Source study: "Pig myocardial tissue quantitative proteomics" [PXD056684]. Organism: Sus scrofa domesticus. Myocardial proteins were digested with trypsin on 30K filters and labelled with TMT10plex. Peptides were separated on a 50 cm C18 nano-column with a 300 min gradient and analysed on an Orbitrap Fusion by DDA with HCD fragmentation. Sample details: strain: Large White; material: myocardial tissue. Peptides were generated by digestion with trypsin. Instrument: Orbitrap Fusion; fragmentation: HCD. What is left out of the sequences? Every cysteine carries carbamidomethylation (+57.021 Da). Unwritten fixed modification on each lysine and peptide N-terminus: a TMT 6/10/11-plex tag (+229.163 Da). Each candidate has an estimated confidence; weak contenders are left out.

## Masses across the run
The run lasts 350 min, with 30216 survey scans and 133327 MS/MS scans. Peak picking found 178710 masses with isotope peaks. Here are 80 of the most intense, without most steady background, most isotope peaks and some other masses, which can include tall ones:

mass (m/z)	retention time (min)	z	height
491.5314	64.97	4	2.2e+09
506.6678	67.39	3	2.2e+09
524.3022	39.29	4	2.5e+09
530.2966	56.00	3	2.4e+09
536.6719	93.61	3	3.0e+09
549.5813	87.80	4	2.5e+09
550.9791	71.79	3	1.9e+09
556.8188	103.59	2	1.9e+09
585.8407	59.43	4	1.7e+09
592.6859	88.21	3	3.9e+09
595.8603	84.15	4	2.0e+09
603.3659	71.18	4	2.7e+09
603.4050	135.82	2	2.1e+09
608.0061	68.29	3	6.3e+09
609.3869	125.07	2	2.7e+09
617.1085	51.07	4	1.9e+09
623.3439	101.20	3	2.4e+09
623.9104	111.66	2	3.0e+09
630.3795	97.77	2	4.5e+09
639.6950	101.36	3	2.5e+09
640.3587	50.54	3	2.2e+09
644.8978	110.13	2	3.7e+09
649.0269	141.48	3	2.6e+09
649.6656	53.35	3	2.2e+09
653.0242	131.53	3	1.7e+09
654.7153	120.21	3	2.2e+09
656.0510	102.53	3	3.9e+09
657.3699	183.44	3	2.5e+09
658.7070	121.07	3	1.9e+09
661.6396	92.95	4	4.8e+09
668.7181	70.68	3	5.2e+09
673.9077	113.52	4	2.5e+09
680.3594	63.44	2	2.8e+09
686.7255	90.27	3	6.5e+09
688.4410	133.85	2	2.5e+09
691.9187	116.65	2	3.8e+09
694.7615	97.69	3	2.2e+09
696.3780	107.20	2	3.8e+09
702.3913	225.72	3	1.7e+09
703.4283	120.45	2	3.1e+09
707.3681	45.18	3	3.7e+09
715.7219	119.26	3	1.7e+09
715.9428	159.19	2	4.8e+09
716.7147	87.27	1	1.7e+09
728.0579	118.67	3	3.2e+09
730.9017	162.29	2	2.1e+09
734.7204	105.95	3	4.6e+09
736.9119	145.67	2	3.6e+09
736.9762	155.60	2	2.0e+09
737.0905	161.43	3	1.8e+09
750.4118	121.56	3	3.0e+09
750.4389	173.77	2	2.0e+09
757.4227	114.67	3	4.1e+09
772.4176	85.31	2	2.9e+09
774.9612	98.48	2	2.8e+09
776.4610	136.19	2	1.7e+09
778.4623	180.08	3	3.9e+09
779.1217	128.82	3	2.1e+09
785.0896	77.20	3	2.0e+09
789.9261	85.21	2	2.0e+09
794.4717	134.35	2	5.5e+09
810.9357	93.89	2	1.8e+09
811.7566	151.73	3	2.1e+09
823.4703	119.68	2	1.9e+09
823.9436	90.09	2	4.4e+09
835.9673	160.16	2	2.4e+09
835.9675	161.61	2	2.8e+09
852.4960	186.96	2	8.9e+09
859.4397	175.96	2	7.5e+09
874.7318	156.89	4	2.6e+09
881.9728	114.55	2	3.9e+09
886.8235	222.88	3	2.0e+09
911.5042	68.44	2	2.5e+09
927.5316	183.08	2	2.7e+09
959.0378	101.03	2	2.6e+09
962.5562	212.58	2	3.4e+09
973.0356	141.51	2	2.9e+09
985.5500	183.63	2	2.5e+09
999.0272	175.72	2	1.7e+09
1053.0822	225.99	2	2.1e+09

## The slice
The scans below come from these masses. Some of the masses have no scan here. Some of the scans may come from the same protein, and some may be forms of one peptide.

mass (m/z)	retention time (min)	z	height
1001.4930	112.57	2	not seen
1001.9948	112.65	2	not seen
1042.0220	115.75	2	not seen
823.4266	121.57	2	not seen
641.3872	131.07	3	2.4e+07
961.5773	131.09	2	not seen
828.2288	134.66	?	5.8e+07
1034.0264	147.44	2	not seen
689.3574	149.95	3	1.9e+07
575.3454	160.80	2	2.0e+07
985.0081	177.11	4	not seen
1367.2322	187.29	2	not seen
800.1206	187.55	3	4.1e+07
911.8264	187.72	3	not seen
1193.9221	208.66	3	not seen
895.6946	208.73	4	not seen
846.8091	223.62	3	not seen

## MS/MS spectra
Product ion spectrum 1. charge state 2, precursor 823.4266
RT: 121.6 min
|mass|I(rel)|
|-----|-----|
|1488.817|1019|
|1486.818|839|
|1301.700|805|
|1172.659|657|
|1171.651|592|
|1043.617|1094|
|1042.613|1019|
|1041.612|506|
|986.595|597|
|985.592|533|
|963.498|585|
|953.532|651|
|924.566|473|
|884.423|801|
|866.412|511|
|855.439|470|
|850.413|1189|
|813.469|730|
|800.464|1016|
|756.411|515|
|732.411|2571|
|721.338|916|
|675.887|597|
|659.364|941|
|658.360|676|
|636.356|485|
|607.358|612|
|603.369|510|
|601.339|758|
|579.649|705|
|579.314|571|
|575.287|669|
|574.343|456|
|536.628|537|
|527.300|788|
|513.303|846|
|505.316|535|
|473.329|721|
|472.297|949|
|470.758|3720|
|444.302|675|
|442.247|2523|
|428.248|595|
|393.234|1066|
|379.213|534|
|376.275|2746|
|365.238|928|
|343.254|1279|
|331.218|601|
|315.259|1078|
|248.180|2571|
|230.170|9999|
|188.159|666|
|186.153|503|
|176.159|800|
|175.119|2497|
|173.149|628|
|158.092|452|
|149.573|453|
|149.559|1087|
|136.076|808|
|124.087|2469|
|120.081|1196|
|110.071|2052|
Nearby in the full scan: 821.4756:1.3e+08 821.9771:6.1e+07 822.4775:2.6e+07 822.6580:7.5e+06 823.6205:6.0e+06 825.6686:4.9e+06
Best match: unknown

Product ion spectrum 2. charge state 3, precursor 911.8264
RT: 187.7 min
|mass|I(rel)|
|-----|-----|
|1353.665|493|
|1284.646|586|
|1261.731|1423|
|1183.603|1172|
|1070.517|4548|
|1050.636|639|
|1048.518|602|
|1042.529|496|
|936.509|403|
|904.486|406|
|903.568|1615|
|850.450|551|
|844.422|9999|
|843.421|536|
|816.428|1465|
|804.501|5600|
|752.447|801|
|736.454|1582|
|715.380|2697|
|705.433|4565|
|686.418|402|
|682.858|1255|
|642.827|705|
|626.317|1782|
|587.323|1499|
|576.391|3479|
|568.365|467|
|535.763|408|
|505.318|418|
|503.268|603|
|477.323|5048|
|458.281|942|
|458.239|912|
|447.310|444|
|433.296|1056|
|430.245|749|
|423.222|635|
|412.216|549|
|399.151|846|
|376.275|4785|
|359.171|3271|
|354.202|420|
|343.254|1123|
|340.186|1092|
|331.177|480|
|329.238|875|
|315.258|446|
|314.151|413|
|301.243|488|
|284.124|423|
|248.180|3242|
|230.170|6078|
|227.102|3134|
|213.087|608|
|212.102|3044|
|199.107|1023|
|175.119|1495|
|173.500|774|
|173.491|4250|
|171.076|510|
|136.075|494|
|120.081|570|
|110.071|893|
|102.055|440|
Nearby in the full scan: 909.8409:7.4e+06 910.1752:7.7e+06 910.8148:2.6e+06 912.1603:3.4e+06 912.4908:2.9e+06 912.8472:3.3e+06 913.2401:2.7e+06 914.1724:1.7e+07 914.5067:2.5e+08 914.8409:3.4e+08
Best match: VEEQEPELTSTPNFVVEVTK, 99%
Protein: Complement component 1 Q subcomponent-binding protein, mitochondrial (C1QBP, A0A0D5BWD2)
Fragment assignments: 844.422 b(5)+ | 230.170 whole tag | 804.501 y(5)+ | 477.323 y(2)+ | 376.275 y(1)+ | 705.433 y(4)+ | 1070.517 b(7)+ | 576.391 y(3)+ | 359.171 internal PNF | 227.102 internal EP | 212.102 internal PN | 715.380 b(4)+ | 903.568 y(6)+ | 587.323 b(3)+ | 816.428 a(5)+ | 1261.731 y(9)+ | 1183.603 b(8)+ | 340.186 internal PEL | 199.107 internal TP | 458.281 b(2)+ | 458.239 internal PNFV | 329.238 b(1)+ | 1050.636 y(7)+ | 1284.646 b(9)+ | 120.081 imm F | 1042.529 a(7)+ | 1353.665 b(10)-H2O+ | 301.243 a(1)+ | 102.055 imm E | 936.509 y(15)-H2O++

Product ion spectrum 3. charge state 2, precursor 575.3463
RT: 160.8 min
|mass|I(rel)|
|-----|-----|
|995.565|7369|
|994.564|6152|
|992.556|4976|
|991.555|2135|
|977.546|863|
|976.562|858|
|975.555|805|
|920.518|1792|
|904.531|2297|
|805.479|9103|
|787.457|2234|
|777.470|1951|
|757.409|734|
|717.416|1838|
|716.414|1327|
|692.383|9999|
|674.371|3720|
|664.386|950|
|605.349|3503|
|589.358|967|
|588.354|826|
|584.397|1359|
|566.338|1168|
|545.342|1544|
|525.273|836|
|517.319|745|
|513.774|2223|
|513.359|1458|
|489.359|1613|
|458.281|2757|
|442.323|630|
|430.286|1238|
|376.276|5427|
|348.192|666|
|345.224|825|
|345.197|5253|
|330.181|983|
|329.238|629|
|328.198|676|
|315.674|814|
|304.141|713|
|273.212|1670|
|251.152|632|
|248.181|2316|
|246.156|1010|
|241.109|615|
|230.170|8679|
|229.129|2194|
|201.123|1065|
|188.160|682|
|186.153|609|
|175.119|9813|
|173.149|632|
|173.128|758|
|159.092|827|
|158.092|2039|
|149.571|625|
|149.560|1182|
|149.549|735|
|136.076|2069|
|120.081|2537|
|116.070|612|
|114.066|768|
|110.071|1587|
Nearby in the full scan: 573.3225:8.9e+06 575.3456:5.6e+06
Best match: DLFSLVAR, 99%
Protein: Serpin family F member 2 (SERPINF2, A0A4X1U3Z8)
Fragment assignments: 692.383 b(4)+ | 175.119 y(1)+ | 230.170 whole tag | 345.197 b(1)+ | 674.371 b(4)-H2O+ | 605.349 b(3)+ | 458.281 b(2)+ | 120.081 imm F | 904.531 b(6)+ | 787.457 b(5)-H2O+ | 229.129 y(2)-NH3+ | 158.092 y(1)-NH3+ | 545.342 y(5)+ | 430.286 a(2)+ | 566.338 precursor-H2O++ | 201.123 internal SL | 246.156 y(2)+ | 330.181 internal LFS-H2O | 664.386 a(4)+ | 345.224 y(3)+ | 173.128 internal SL-CO | 328.198 y(3)-NH3+ | 348.192 internal LFS

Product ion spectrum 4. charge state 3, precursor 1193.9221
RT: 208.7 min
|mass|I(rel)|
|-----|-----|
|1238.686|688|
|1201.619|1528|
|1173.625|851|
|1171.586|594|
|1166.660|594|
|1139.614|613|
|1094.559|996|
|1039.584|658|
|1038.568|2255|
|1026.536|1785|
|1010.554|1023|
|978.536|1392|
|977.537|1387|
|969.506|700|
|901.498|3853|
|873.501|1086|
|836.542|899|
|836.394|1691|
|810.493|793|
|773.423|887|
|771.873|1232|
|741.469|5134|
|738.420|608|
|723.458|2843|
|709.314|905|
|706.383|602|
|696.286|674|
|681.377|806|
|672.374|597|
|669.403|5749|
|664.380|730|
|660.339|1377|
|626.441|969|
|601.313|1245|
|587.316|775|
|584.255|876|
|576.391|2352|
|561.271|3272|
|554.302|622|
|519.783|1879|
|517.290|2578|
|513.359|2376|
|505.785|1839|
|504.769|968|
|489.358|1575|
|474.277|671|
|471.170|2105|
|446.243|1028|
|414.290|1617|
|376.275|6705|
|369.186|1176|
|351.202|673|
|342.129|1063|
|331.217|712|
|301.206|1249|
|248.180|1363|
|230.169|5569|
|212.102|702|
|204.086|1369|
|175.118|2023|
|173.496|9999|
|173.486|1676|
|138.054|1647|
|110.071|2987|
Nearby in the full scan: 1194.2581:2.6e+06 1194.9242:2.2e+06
Best match: ALVLDCHYPEDEIGQEDEAQSDIFSIK, 99%
Protein: Complement component 1 Q subcomponent-binding protein, mitochondrial (C1QBP, A0A0D5BWD2)
Fragment assignments: 376.275 y(1)+ | 230.169 whole tag | 741.469 b(5)+ | 901.498 b(6)+ | 110.071 imm H | 723.458 y(4)+ | 513.359 b(3)+ | 576.391 y(3)+ | 471.170 internal PEDE | 519.783 b(7)++ | 836.394 b(12)++ | 414.290 b(2)+ | 489.358 y(2)+ | 1201.619 b(8)+ | 301.206 b(1)+ | 601.313 b(8)++ | 771.873 b(11)++ | 873.501 a(6)+ | 342.129 internal PED | 626.441 b(4)+ | 836.542 y(5)+ | 584.255 internal PEDEI | 1173.625 a(8)+ | 1166.660 y(8)+

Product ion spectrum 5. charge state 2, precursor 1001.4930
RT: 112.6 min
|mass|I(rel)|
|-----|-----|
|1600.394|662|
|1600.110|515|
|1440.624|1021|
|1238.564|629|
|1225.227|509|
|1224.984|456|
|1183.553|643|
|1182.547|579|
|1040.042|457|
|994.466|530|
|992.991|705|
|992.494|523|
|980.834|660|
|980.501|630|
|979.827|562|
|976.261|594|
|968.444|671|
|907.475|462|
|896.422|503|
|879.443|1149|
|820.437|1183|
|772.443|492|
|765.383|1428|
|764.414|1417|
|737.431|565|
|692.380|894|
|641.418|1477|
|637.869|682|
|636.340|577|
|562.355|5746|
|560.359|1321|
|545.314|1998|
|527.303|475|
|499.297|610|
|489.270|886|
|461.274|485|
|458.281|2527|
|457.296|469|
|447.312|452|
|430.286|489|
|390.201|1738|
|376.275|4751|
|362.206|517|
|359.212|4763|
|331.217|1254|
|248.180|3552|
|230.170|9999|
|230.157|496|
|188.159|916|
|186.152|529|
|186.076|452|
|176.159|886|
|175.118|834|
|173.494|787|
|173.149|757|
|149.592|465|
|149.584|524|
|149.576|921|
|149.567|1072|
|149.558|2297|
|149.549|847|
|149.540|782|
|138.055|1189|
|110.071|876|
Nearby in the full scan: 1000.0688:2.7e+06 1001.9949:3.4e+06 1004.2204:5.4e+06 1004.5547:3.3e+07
Best match: EVSFQSTDDSDWK, 99%
Protein: Complement component 1 Q subcomponent-binding protein, mitochondrial (C1QBP, A0A0D5BWD2)
Fragment assignments: 230.170 whole tag | 562.355 y(2)+ | 359.212 b(1)+ | 376.275 y(1)+ | 458.281 b(2)+ | 545.314 b(3)+ | 764.414 y(4)+ | 331.217 a(1)+ | 820.437 b(5)+ | 879.443 y(5)+ | 1440.624 b(11)+ | 692.380 b(4)+ | 992.991 precursor-H2O++ isotope | 1183.553 y(8)+ isotope | 1238.564 b(9)+ | 1182.547 y(8)+ | 994.466 y(6)+ | 992.494 precursor-H2O++ | 430.286 a(2)+ | 527.303 b(3)-H2O+ | 907.475 b(6)+

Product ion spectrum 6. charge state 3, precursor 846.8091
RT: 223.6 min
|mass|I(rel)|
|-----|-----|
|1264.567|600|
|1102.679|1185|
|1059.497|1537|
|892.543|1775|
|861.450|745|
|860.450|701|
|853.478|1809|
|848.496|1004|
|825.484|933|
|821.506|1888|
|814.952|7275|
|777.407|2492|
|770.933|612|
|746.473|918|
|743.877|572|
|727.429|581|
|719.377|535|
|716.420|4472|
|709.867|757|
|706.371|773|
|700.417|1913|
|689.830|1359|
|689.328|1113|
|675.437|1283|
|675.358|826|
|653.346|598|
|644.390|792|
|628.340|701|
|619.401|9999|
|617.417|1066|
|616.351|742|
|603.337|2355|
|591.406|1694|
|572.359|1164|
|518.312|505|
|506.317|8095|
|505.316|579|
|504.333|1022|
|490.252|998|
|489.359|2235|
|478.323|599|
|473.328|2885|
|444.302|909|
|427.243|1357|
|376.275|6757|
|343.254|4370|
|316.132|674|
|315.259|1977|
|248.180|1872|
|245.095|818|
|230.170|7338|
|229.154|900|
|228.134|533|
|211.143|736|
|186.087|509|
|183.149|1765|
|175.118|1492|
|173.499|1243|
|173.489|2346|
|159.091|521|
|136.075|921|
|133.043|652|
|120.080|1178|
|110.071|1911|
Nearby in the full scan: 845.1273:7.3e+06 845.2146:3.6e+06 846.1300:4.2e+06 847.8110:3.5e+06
Best match: MELLHPLGNDSPIAGFLQK, 99%
Protein: Methylmalonyl-CoA epimerase, mitochondrial (MCEE, A0A8D0QR09)
Fragment assignments: 230.170 whole tag | 376.275 y(1)+ | 716.420 b(4)+ | 603.337 b(3)+ | 110.071 imm H | 821.506 y(5)+ | 853.478 b(5)+ | 892.543 y(6)+ | 427.243 b(5)++ | 1102.679 y(8)+ | 120.080 imm F | 617.417 y(3)+ | 504.333 y(2)+ | 490.252 b(2)+ | 825.484 a(5)+ | 746.473 y(4)-H2O+ | 675.358 b(10)++ | 709.867 b(11)-H2O++

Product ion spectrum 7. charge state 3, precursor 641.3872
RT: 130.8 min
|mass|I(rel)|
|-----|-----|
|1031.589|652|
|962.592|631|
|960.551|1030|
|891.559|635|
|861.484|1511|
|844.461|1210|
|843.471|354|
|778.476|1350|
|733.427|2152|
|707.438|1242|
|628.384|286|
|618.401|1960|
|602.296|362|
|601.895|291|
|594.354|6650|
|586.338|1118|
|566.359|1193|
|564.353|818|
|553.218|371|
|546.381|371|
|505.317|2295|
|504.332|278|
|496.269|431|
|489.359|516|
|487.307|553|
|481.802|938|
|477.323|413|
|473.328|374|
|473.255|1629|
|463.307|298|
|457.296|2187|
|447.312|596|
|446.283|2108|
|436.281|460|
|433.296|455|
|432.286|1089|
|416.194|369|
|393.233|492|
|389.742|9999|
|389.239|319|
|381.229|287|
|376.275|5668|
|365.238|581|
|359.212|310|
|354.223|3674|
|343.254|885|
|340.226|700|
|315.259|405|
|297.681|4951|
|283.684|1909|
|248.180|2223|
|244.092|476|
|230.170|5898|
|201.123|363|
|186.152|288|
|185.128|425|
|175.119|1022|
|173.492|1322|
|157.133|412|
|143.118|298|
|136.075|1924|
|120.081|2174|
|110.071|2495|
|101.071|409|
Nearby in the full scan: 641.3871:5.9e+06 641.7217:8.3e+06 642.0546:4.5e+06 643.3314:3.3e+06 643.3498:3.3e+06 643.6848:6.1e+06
Best match: LNHIAIAVQDLEK, 99%
Protein: Methylmalonyl-CoA epimerase, mitochondrial (MCEE, A0A8D0QR09)
Fragment assignments: 389.742 b(5)++ | 594.354 b(3)+ | 230.170 whole tag | 376.275 y(1)+ | 297.681 b(3)++ | 354.223 b(4)++ | 110.071 imm H | 505.317 y(2)+ | 457.296 b(2)+ | 733.427 y(4)+ | 446.283 b(6)++ | 618.401 y(3)+ | 861.484 y(5)+ | 778.476 b(5)+ | 707.438 b(4)+ | 844.461 y(5)-NH3+ | 566.359 a(3)+ | 960.551 y(6)+ | 481.802 b(7)++ | 343.254 b(1)+ | 1031.589 y(7)+ | 891.559 b(6)+ | 962.592 b(7)+ | 487.307 y(2)-H2O+ | 244.092 internal QD | 185.128 internal IA | 157.133 internal IA-CO | 101.071 imm Q | 315.259 a(1)+ | 843.471 y(5)-H2O+ | 381.229 b(5)-NH3++

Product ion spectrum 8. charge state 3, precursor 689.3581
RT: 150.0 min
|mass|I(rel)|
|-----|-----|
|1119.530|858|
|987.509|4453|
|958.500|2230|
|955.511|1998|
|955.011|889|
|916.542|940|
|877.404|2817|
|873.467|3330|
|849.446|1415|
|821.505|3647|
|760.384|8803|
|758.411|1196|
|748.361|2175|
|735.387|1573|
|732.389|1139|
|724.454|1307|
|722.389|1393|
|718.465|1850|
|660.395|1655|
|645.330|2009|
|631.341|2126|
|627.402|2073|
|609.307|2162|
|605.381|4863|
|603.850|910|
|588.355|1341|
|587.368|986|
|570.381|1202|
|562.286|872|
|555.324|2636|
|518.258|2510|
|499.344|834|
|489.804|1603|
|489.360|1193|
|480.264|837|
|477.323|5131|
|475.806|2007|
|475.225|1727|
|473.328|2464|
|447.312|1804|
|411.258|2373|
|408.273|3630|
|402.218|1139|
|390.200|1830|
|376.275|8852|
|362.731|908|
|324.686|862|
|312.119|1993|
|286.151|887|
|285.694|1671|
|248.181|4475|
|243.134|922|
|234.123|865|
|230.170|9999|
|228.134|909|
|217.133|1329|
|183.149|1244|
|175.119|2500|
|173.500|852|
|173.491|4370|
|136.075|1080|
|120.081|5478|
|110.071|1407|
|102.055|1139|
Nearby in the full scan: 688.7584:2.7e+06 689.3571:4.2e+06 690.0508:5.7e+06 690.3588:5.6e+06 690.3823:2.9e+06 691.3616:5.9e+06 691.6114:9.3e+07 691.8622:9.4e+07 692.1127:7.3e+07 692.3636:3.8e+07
Best match: MSGGWELEVNGTEAK, 75%; alternatively none of these, 25%
Protein: Complement component 1 Q subcomponent-binding protein, mitochondrial (C1QBP, A0A0D5BWD2), if the peptide is right
Fragment assignments: 230.170 whole tag | 376.275 y(1)+ | 877.404 b(6)+ | 748.361 b(5)+ | 447.312 y(2)+ | 102.055 imm E | 562.286 b(4)+ | 1119.530 b(8)+
Probably mixed in: CQLEINFNTLQTK [z=3] - 477.323 y(2)+ | 518.258 b(2)+ | 605.381 y(3)+ | 631.341 b(3)+ | 718.465 y(4)+ | 760.384 b(4)+ | 873.467 b(5)+ | 987.509 b(6)+

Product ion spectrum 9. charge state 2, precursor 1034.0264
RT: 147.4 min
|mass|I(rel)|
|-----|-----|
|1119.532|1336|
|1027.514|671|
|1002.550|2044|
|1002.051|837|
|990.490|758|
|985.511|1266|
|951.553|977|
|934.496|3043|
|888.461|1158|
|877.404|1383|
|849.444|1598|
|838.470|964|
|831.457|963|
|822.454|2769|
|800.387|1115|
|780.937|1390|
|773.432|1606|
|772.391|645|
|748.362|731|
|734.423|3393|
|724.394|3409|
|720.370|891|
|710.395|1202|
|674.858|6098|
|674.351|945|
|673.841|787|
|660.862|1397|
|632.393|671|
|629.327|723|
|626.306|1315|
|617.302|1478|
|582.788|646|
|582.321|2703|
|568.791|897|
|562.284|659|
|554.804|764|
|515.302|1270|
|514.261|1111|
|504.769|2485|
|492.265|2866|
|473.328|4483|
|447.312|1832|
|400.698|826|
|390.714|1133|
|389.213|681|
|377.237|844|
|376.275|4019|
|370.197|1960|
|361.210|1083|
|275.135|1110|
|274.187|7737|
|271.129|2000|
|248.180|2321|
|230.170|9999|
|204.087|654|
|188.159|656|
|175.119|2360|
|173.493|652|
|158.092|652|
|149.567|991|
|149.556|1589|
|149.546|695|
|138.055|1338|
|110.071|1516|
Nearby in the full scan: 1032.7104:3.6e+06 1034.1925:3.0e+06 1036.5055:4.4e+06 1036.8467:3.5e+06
Best match: MSGGWELEVN[+0.9840]GTEAK, 99%
Protein: Complement component 1 Q subcomponent-binding protein, mitochondrial (C1QBP, A0A0D5BWD2)
Fragment assignments: 230.170 whole tag | 376.275 y(1)+ | 734.423 y(5)+ | 447.312 y(2)+ | 849.444 y(6)+ | 877.404 b(6)+ | 1119.532 b(8)+ | 361.210 b(1)+ | 720.370 a(5)+ | 990.490 b(7)+ | 748.362 b(5)+ | 562.284 b(4)+

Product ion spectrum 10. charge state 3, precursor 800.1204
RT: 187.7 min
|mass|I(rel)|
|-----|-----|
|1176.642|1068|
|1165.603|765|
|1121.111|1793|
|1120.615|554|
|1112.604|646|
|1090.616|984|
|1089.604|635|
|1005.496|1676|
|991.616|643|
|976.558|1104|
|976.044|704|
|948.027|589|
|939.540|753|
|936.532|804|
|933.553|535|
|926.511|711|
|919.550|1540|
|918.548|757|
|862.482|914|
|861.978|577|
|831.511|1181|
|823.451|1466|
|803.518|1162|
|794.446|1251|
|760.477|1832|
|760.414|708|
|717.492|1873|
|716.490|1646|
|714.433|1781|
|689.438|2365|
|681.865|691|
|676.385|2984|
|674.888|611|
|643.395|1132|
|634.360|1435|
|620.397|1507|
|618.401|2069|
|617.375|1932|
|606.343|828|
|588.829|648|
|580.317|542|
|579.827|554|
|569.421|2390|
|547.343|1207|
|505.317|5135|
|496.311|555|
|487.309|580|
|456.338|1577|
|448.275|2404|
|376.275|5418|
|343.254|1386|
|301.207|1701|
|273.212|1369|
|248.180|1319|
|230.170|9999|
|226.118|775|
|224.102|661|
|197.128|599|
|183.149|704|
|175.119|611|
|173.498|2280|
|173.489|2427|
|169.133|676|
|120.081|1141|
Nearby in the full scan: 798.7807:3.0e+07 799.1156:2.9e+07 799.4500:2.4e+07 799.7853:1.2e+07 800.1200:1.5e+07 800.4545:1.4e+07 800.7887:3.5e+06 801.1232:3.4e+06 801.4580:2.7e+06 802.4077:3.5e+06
Best match: AFVEFLNDEIKEEK, 99%
Protein: Complement component 1 Q subcomponent-binding protein, mitochondrial (C1QBP, A0A0D5BWD2)
Fragment assignments: 230.170 whole tag | 376.275 y(1)+ | 505.317 y(2)+ | 676.385 b(4)+ | 448.275 b(2)+ | 617.375 y(6)++ | 301.207 b(1)+ | 823.451 b(5)+ | 634.360 y(3)+ | 273.212 a(1)+ | 794.446 precursor-NH3+++ | 547.343 b(3)+ | 120.081 imm F | 862.482 y(10)++ isotope | 936.532 b(6)+ | 1165.603 b(8)+ | 926.511 y(11)++ | 976.044 y(12)++ | 991.616 y(4)+ | 674.888 y(7)++ | 487.309 y(2)-H2O+ | 861.978 y(10)++ | 496.311 y(4)++
Probably mixed in: LLLFSDGNSQGTTAAAIEK [z=3] - 456.338 b(2)+ | 569.421 b(3)+ | 618.401 y(3)+ | 689.438 y(4)+ | 716.490 b(4)+ | 760.477 y(5)+ | 803.518 b(5)+ | 831.511 y(6)+ | 918.548 b(6)+ | 1089.604 b(8)+ | 1176.642 b(9)+

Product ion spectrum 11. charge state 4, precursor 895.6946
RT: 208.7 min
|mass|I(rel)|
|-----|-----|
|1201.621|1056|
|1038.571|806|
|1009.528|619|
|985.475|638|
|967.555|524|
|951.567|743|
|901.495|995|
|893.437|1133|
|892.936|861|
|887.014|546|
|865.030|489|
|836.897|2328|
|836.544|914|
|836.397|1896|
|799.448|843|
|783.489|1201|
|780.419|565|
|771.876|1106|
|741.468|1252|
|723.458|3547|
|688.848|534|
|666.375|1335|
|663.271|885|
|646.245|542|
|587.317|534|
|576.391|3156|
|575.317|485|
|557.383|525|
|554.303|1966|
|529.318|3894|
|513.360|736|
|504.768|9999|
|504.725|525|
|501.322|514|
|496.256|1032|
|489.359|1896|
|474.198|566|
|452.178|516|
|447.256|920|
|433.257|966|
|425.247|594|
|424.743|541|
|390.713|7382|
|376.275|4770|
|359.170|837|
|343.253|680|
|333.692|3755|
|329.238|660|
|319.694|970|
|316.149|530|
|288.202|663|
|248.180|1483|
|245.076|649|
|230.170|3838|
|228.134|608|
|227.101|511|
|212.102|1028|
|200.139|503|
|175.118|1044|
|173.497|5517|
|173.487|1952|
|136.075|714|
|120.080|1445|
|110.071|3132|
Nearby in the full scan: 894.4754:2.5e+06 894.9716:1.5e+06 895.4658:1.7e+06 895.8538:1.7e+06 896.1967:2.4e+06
Same neutral mass as scan 4, at another charge and at about the same time. Shared peaks include scan 4's b(8)+, b(11)++, b(12)++, y(1)+, y(2)+, y(3)+, y(4)+ and y(5)+.
Best match: ALVLDCHYPEDEIGQEDEAQSDIFSIK, 99%
Protein: Complement component 1 Q subcomponent-binding protein, mitochondrial (C1QBP, A0A0D5BWD2)
Fragment assignments: 376.275 y(1)+ | 230.170 whole tag | 723.458 y(4)+ | 576.391 y(3)+ | 110.071 imm H | 836.897 b(12)++ isotope | 489.359 y(2)+ | 836.397 b(12)++ | 120.080 imm F | 741.468 b(5)+ | 893.437 b(13)++ isotope | 771.876 b(11)++ | 1201.621 b(8)+ | 901.495 b(6)+ | 836.544 y(5)+ | 892.936 b(13)++ | 951.567 y(6)+ | 513.360 b(3)+ | 136.075 imm Y | 985.475 b(15)++ | 316.149 internal SDI | 575.317 y(8)-NH3++

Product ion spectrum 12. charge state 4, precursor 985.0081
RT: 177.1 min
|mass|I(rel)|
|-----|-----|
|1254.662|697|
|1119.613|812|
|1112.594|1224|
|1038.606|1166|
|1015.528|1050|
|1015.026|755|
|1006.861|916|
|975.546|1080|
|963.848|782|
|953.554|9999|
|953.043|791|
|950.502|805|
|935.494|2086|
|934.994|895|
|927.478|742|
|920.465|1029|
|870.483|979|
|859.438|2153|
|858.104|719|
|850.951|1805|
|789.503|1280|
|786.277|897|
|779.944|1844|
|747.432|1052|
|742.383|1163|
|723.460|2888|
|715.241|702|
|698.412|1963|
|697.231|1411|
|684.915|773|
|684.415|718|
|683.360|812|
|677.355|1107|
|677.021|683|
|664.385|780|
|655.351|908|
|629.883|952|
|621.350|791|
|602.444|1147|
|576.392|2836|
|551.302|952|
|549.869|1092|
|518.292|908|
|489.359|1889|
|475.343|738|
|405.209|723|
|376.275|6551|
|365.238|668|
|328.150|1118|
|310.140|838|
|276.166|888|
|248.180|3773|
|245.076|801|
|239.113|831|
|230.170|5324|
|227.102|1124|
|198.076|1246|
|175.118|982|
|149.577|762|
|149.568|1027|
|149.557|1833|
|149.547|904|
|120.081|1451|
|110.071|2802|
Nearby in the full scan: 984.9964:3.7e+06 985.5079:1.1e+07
Relative to scan 11, this peptide measures about 357.25 Da heavier. Shared peaks include scan 11's y(1)+, y(2)+, y(3)+ and y(4)+. Shifted by that mass, divided by the ion's charge: that scan's b(11)++ to 950.502 (b(12)++ here), b(12)++ to 1015.026 (b(13)++ here).
Best match: KALVLDCHYPEDEIGQEDEAQSDIFSIK, 90%
Protein: Complement component 1 Q subcomponent-binding protein, mitochondrial (C1QBP, A0A0D5BWD2)
Fragment assignments: 376.275 y(1)+ | 230.170 whole tag | 723.460 y(4)+ | 576.392 y(3)+ | 110.071 imm H | 698.412 b(8)++ | 489.359 y(2)+ | 779.944 b(9)++ | 120.081 imm F | 1038.606 y(7)+ | 677.355 b(13)+++ isotope | 549.869 b(6)++ | 1015.528 b(13)++ isotope | 629.883 b(7)++ | 950.502 b(12)++ | 1015.026 b(13)++ | 677.021 b(13)+++

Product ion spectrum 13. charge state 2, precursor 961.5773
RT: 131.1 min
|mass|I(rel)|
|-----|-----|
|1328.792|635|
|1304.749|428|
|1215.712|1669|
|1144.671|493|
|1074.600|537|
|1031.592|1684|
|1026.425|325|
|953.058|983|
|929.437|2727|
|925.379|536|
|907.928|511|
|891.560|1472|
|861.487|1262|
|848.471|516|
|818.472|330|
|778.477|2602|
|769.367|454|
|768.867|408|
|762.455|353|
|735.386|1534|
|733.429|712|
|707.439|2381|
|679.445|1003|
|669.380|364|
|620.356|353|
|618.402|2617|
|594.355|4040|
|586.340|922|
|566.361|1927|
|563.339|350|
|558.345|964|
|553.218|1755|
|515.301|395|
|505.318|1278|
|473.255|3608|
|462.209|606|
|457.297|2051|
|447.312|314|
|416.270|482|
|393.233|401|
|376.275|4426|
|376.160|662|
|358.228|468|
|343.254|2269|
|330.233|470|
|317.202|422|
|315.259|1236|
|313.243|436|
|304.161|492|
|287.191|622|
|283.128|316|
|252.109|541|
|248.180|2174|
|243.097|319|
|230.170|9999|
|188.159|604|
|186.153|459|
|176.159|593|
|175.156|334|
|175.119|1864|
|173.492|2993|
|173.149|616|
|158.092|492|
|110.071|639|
Same neutral mass as scan 7, at another charge and at about the same time. Shared peaks include that scan's b(5)+, b(6)+, y(1)+, y(2)+, y(3)+, y(4)+, y(5)+ and y(7)+.
Best match: LNHIAIAVQDLEK, 99%
Protein: Methylmalonyl-CoA epimerase, mitochondrial (MCEE, A0A8D0QR09)
Fragment assignments: 230.170 whole tag | 376.275 y(1)+ | 594.355 b(3)+ | 618.402 y(3)+ | 778.477 b(5)+ | 707.439 b(4)+ | 343.254 b(1)+ | 457.297 b(2)+ | 566.361 a(3)+ | 1031.592 y(7)+ | 1215.712 y(9)+ | 891.560 b(6)+ | 505.318 y(2)+ | 861.487 y(5)+ | 315.259 a(1)+ | 679.445 a(4)+ | 953.058 precursor-NH3++ | 733.429 y(4)+ | 110.071 imm H | 1328.792 y(10)+ | 252.109 internal NH | 1144.671 y(8)+ | 1304.749 b(10)+
Probably mixed in: SVFGDLPSGAGTVEK [z=2] - 416.270 b(2)+ | 563.339 b(3)+ | 620.356 b(4)+ | 735.386 b(5)+ | 762.455 y(5)+ | 848.471 b(6)+ | 1074.600 y(9)+

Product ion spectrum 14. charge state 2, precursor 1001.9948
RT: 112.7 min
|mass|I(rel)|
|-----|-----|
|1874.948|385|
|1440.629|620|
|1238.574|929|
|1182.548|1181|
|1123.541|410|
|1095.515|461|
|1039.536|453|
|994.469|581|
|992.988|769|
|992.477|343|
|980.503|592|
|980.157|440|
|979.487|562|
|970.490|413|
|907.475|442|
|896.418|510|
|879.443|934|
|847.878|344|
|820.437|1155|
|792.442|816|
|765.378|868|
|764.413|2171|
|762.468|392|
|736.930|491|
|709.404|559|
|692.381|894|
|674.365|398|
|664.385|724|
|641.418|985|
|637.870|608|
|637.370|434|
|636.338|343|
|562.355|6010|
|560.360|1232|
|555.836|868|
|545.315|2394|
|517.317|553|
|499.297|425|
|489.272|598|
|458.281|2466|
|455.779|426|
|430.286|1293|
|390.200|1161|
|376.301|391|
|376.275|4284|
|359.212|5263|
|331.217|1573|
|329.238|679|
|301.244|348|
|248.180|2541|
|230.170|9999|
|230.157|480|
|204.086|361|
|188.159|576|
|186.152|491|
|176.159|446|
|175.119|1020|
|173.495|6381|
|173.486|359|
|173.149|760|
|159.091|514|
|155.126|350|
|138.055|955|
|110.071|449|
Best match: EVSFQSTDDSDWK isolated at M+1, 99%
Protein: Complement component 1 Q subcomponent-binding protein, mitochondrial (C1QBP, A0A0D5BWD2)
Fragment assignments: 230.170 whole tag | 562.355 y(2)+ | 359.212 b(1)+ | 376.275 y(1)+ | 458.281 b(2)+ | 545.315 b(3)+ | 764.413 y(4)+ | 331.217 a(1)+ | 430.286 a(2)+ | 1182.548 y(8)+ | 820.437 b(5)+ | 879.443 y(5)+ | 1238.574 b(9)+ | 692.381 b(4)+ | 792.442 a(5)+ | 992.988 precursor-NH3++ | 664.385 a(4)+ | 1440.629 b(11)+ | 994.469 y(6)+ | 517.317 a(3)+ | 159.091 imm W | 1095.515 y(7)+ | 907.475 b(6)+ | 1123.541 b(8)+ | 674.365 b(4)-H2O+

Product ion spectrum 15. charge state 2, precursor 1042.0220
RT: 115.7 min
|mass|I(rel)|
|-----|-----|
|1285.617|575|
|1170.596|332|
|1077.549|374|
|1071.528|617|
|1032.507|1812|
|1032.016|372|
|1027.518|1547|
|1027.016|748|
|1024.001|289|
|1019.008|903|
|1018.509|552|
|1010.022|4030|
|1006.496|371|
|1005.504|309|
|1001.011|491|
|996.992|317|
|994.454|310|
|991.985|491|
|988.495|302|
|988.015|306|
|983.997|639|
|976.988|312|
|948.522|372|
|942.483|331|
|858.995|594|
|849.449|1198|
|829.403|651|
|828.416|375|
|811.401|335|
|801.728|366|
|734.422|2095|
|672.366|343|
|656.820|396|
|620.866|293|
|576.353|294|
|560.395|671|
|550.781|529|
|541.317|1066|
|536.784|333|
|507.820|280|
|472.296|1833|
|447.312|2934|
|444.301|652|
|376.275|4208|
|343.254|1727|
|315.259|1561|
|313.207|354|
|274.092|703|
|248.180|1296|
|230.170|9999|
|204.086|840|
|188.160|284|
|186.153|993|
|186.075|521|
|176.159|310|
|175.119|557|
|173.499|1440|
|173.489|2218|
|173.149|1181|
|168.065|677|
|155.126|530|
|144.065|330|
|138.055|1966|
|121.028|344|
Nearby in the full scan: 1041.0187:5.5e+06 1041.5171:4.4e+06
Compared with scan 9, this peptide measures about 15.99 Da heavier. The peaks in common include scan 9's y(1)+, y(2)+, y(5)+ and y(6)+. Moved by the same mass: that scan's b(7)+ to 1006.496.
Best match: M[+15.9949]SGGWELEVN[+0.9840]GTEAK, 99%
Protein: Complement component 1 Q subcomponent-binding protein, mitochondrial (C1QBP, A0A0D5BWD2)
Fragment assignments: 230.170 whole tag | 376.275 y(1)+ | 1010.022 precursor-CH4SO++ | 447.312 y(2)+ | 734.422 y(5)+ | 849.449 y(6)+ | 829.403 b(6)-CH4SO+ | 1071.528 b(8)-CH4SO+ | 1285.617 b(10)-CH4SO+ | 1077.549 y(8)+ | 948.522 y(7)+ | 1006.496 b(7)+ | 1170.596 b(9)-CH4SO+ | 942.483 b(7)-CH4SO+ | 576.353 y(3)+

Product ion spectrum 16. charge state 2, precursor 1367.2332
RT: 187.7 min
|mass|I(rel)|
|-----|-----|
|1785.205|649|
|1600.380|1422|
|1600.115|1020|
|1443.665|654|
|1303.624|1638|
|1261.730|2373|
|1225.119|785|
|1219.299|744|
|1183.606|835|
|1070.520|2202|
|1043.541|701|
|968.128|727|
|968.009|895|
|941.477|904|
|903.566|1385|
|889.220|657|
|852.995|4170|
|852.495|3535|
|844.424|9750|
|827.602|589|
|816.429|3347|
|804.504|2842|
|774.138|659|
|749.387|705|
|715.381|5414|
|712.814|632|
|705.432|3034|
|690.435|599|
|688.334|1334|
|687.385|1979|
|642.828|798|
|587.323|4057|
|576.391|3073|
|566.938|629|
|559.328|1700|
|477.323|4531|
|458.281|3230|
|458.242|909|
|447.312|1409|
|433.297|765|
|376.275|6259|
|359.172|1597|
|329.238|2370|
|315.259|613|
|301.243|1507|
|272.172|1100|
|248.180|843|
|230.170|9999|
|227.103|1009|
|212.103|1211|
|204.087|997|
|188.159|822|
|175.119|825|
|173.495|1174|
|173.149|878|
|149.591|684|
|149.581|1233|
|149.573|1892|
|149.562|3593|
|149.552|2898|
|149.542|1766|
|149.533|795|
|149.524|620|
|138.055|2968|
The same neutral mass as scan 2, at another charge and at about the same time. Shared peaks include scan 2's b(8)+, y(1)+, y(2)+, y(3)+, y(4)+, y(5)+, y(6)+ and y(9)+.
Best match: VEEQEPELTSTPNFVVEVTK, 99%
Protein: Complement component 1 Q subcomponent-binding protein, mitochondrial (C1QBP, A0A0D5BWD2)
Fragment assignments: 230.170 whole tag | 844.424 b(5)+ | 376.275 y(1)+ | 715.381 b(4)+ | 477.323 y(2)+ | 587.323 b(3)+ | 816.429 a(5)+ | 458.281 b(2)+ | 576.391 y(3)+ | 705.432 y(4)+ | 804.504 y(5)+ | 1261.730 y(9)+ | 329.238 b(1)+ | 1070.520 b(7)+ | 687.385 a(4)+ | 559.328 a(3)+ | 359.172 internal PNF | 301.243 a(1)+ | 903.566 y(6)+ | 212.103 internal PN | 227.103 internal EP | 458.242 internal PNFV | 941.477 b(6)+ | 1183.606 b(8)+

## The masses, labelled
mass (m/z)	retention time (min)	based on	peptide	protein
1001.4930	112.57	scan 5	EVSFQSTDDSDWK	C1QBP
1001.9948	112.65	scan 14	EVSFQSTDDSDWK isolated at M+1	C1QBP
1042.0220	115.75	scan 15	M[+15.9949]SGGWELEVN[+0.9840]GTEAK	C1QBP
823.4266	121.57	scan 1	no label	-
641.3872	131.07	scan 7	LNHIAIAVQDLEK	MCEE
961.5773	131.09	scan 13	LNHIAIAVQDLEK	MCEE
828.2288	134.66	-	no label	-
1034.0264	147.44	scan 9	MSGGWELEVN[+0.9840]GTEAK	C1QBP
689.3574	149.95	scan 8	MSGGWELEVNGTEAK (uncertain)	C1QBP, if the peptide is right
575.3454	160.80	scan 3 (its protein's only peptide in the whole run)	DLFSLVAR	SERPINF2 (rests on one peptide)
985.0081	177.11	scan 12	KALVLDCHYPEDEIGQEDEAQSDIFSIK	C1QBP
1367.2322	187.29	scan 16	VEEQEPELTSTPNFVVEVTK	C1QBP
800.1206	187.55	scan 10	AFVEFLNDEIKEEK	C1QBP
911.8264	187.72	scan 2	VEEQEPELTSTPNFVVEVTK	C1QBP
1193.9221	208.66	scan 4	ALVLDCHYPEDEIGQEDEAQSDIFSIK	C1QBP
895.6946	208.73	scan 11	ALVLDCHYPEDEIGQEDEAQSDIFSIK	C1QBP
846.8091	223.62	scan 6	MELLHPLGNDSPIAGFLQK	MCEE

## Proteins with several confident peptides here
- Scans 2, 4, 5, 9, 10, 11, 12, 14, 15 and 16: 6 peptides of Complement component 1 Q subcomponent-binding protein, mitochondrial (C1QBP, A0A0D5BWD2). These scans cover residues 81-94, 105-119, 155-174 and 179-219 of its 281 residues. Scan 8 may belong here too.
- Scans 6, 7 and 13: 2 peptides of Methylmalonyl-CoA epimerase, mitochondrial (MCEE, A0A8D0QR09). These scans cover residues 48-60 and 96-114 of its 176 residues.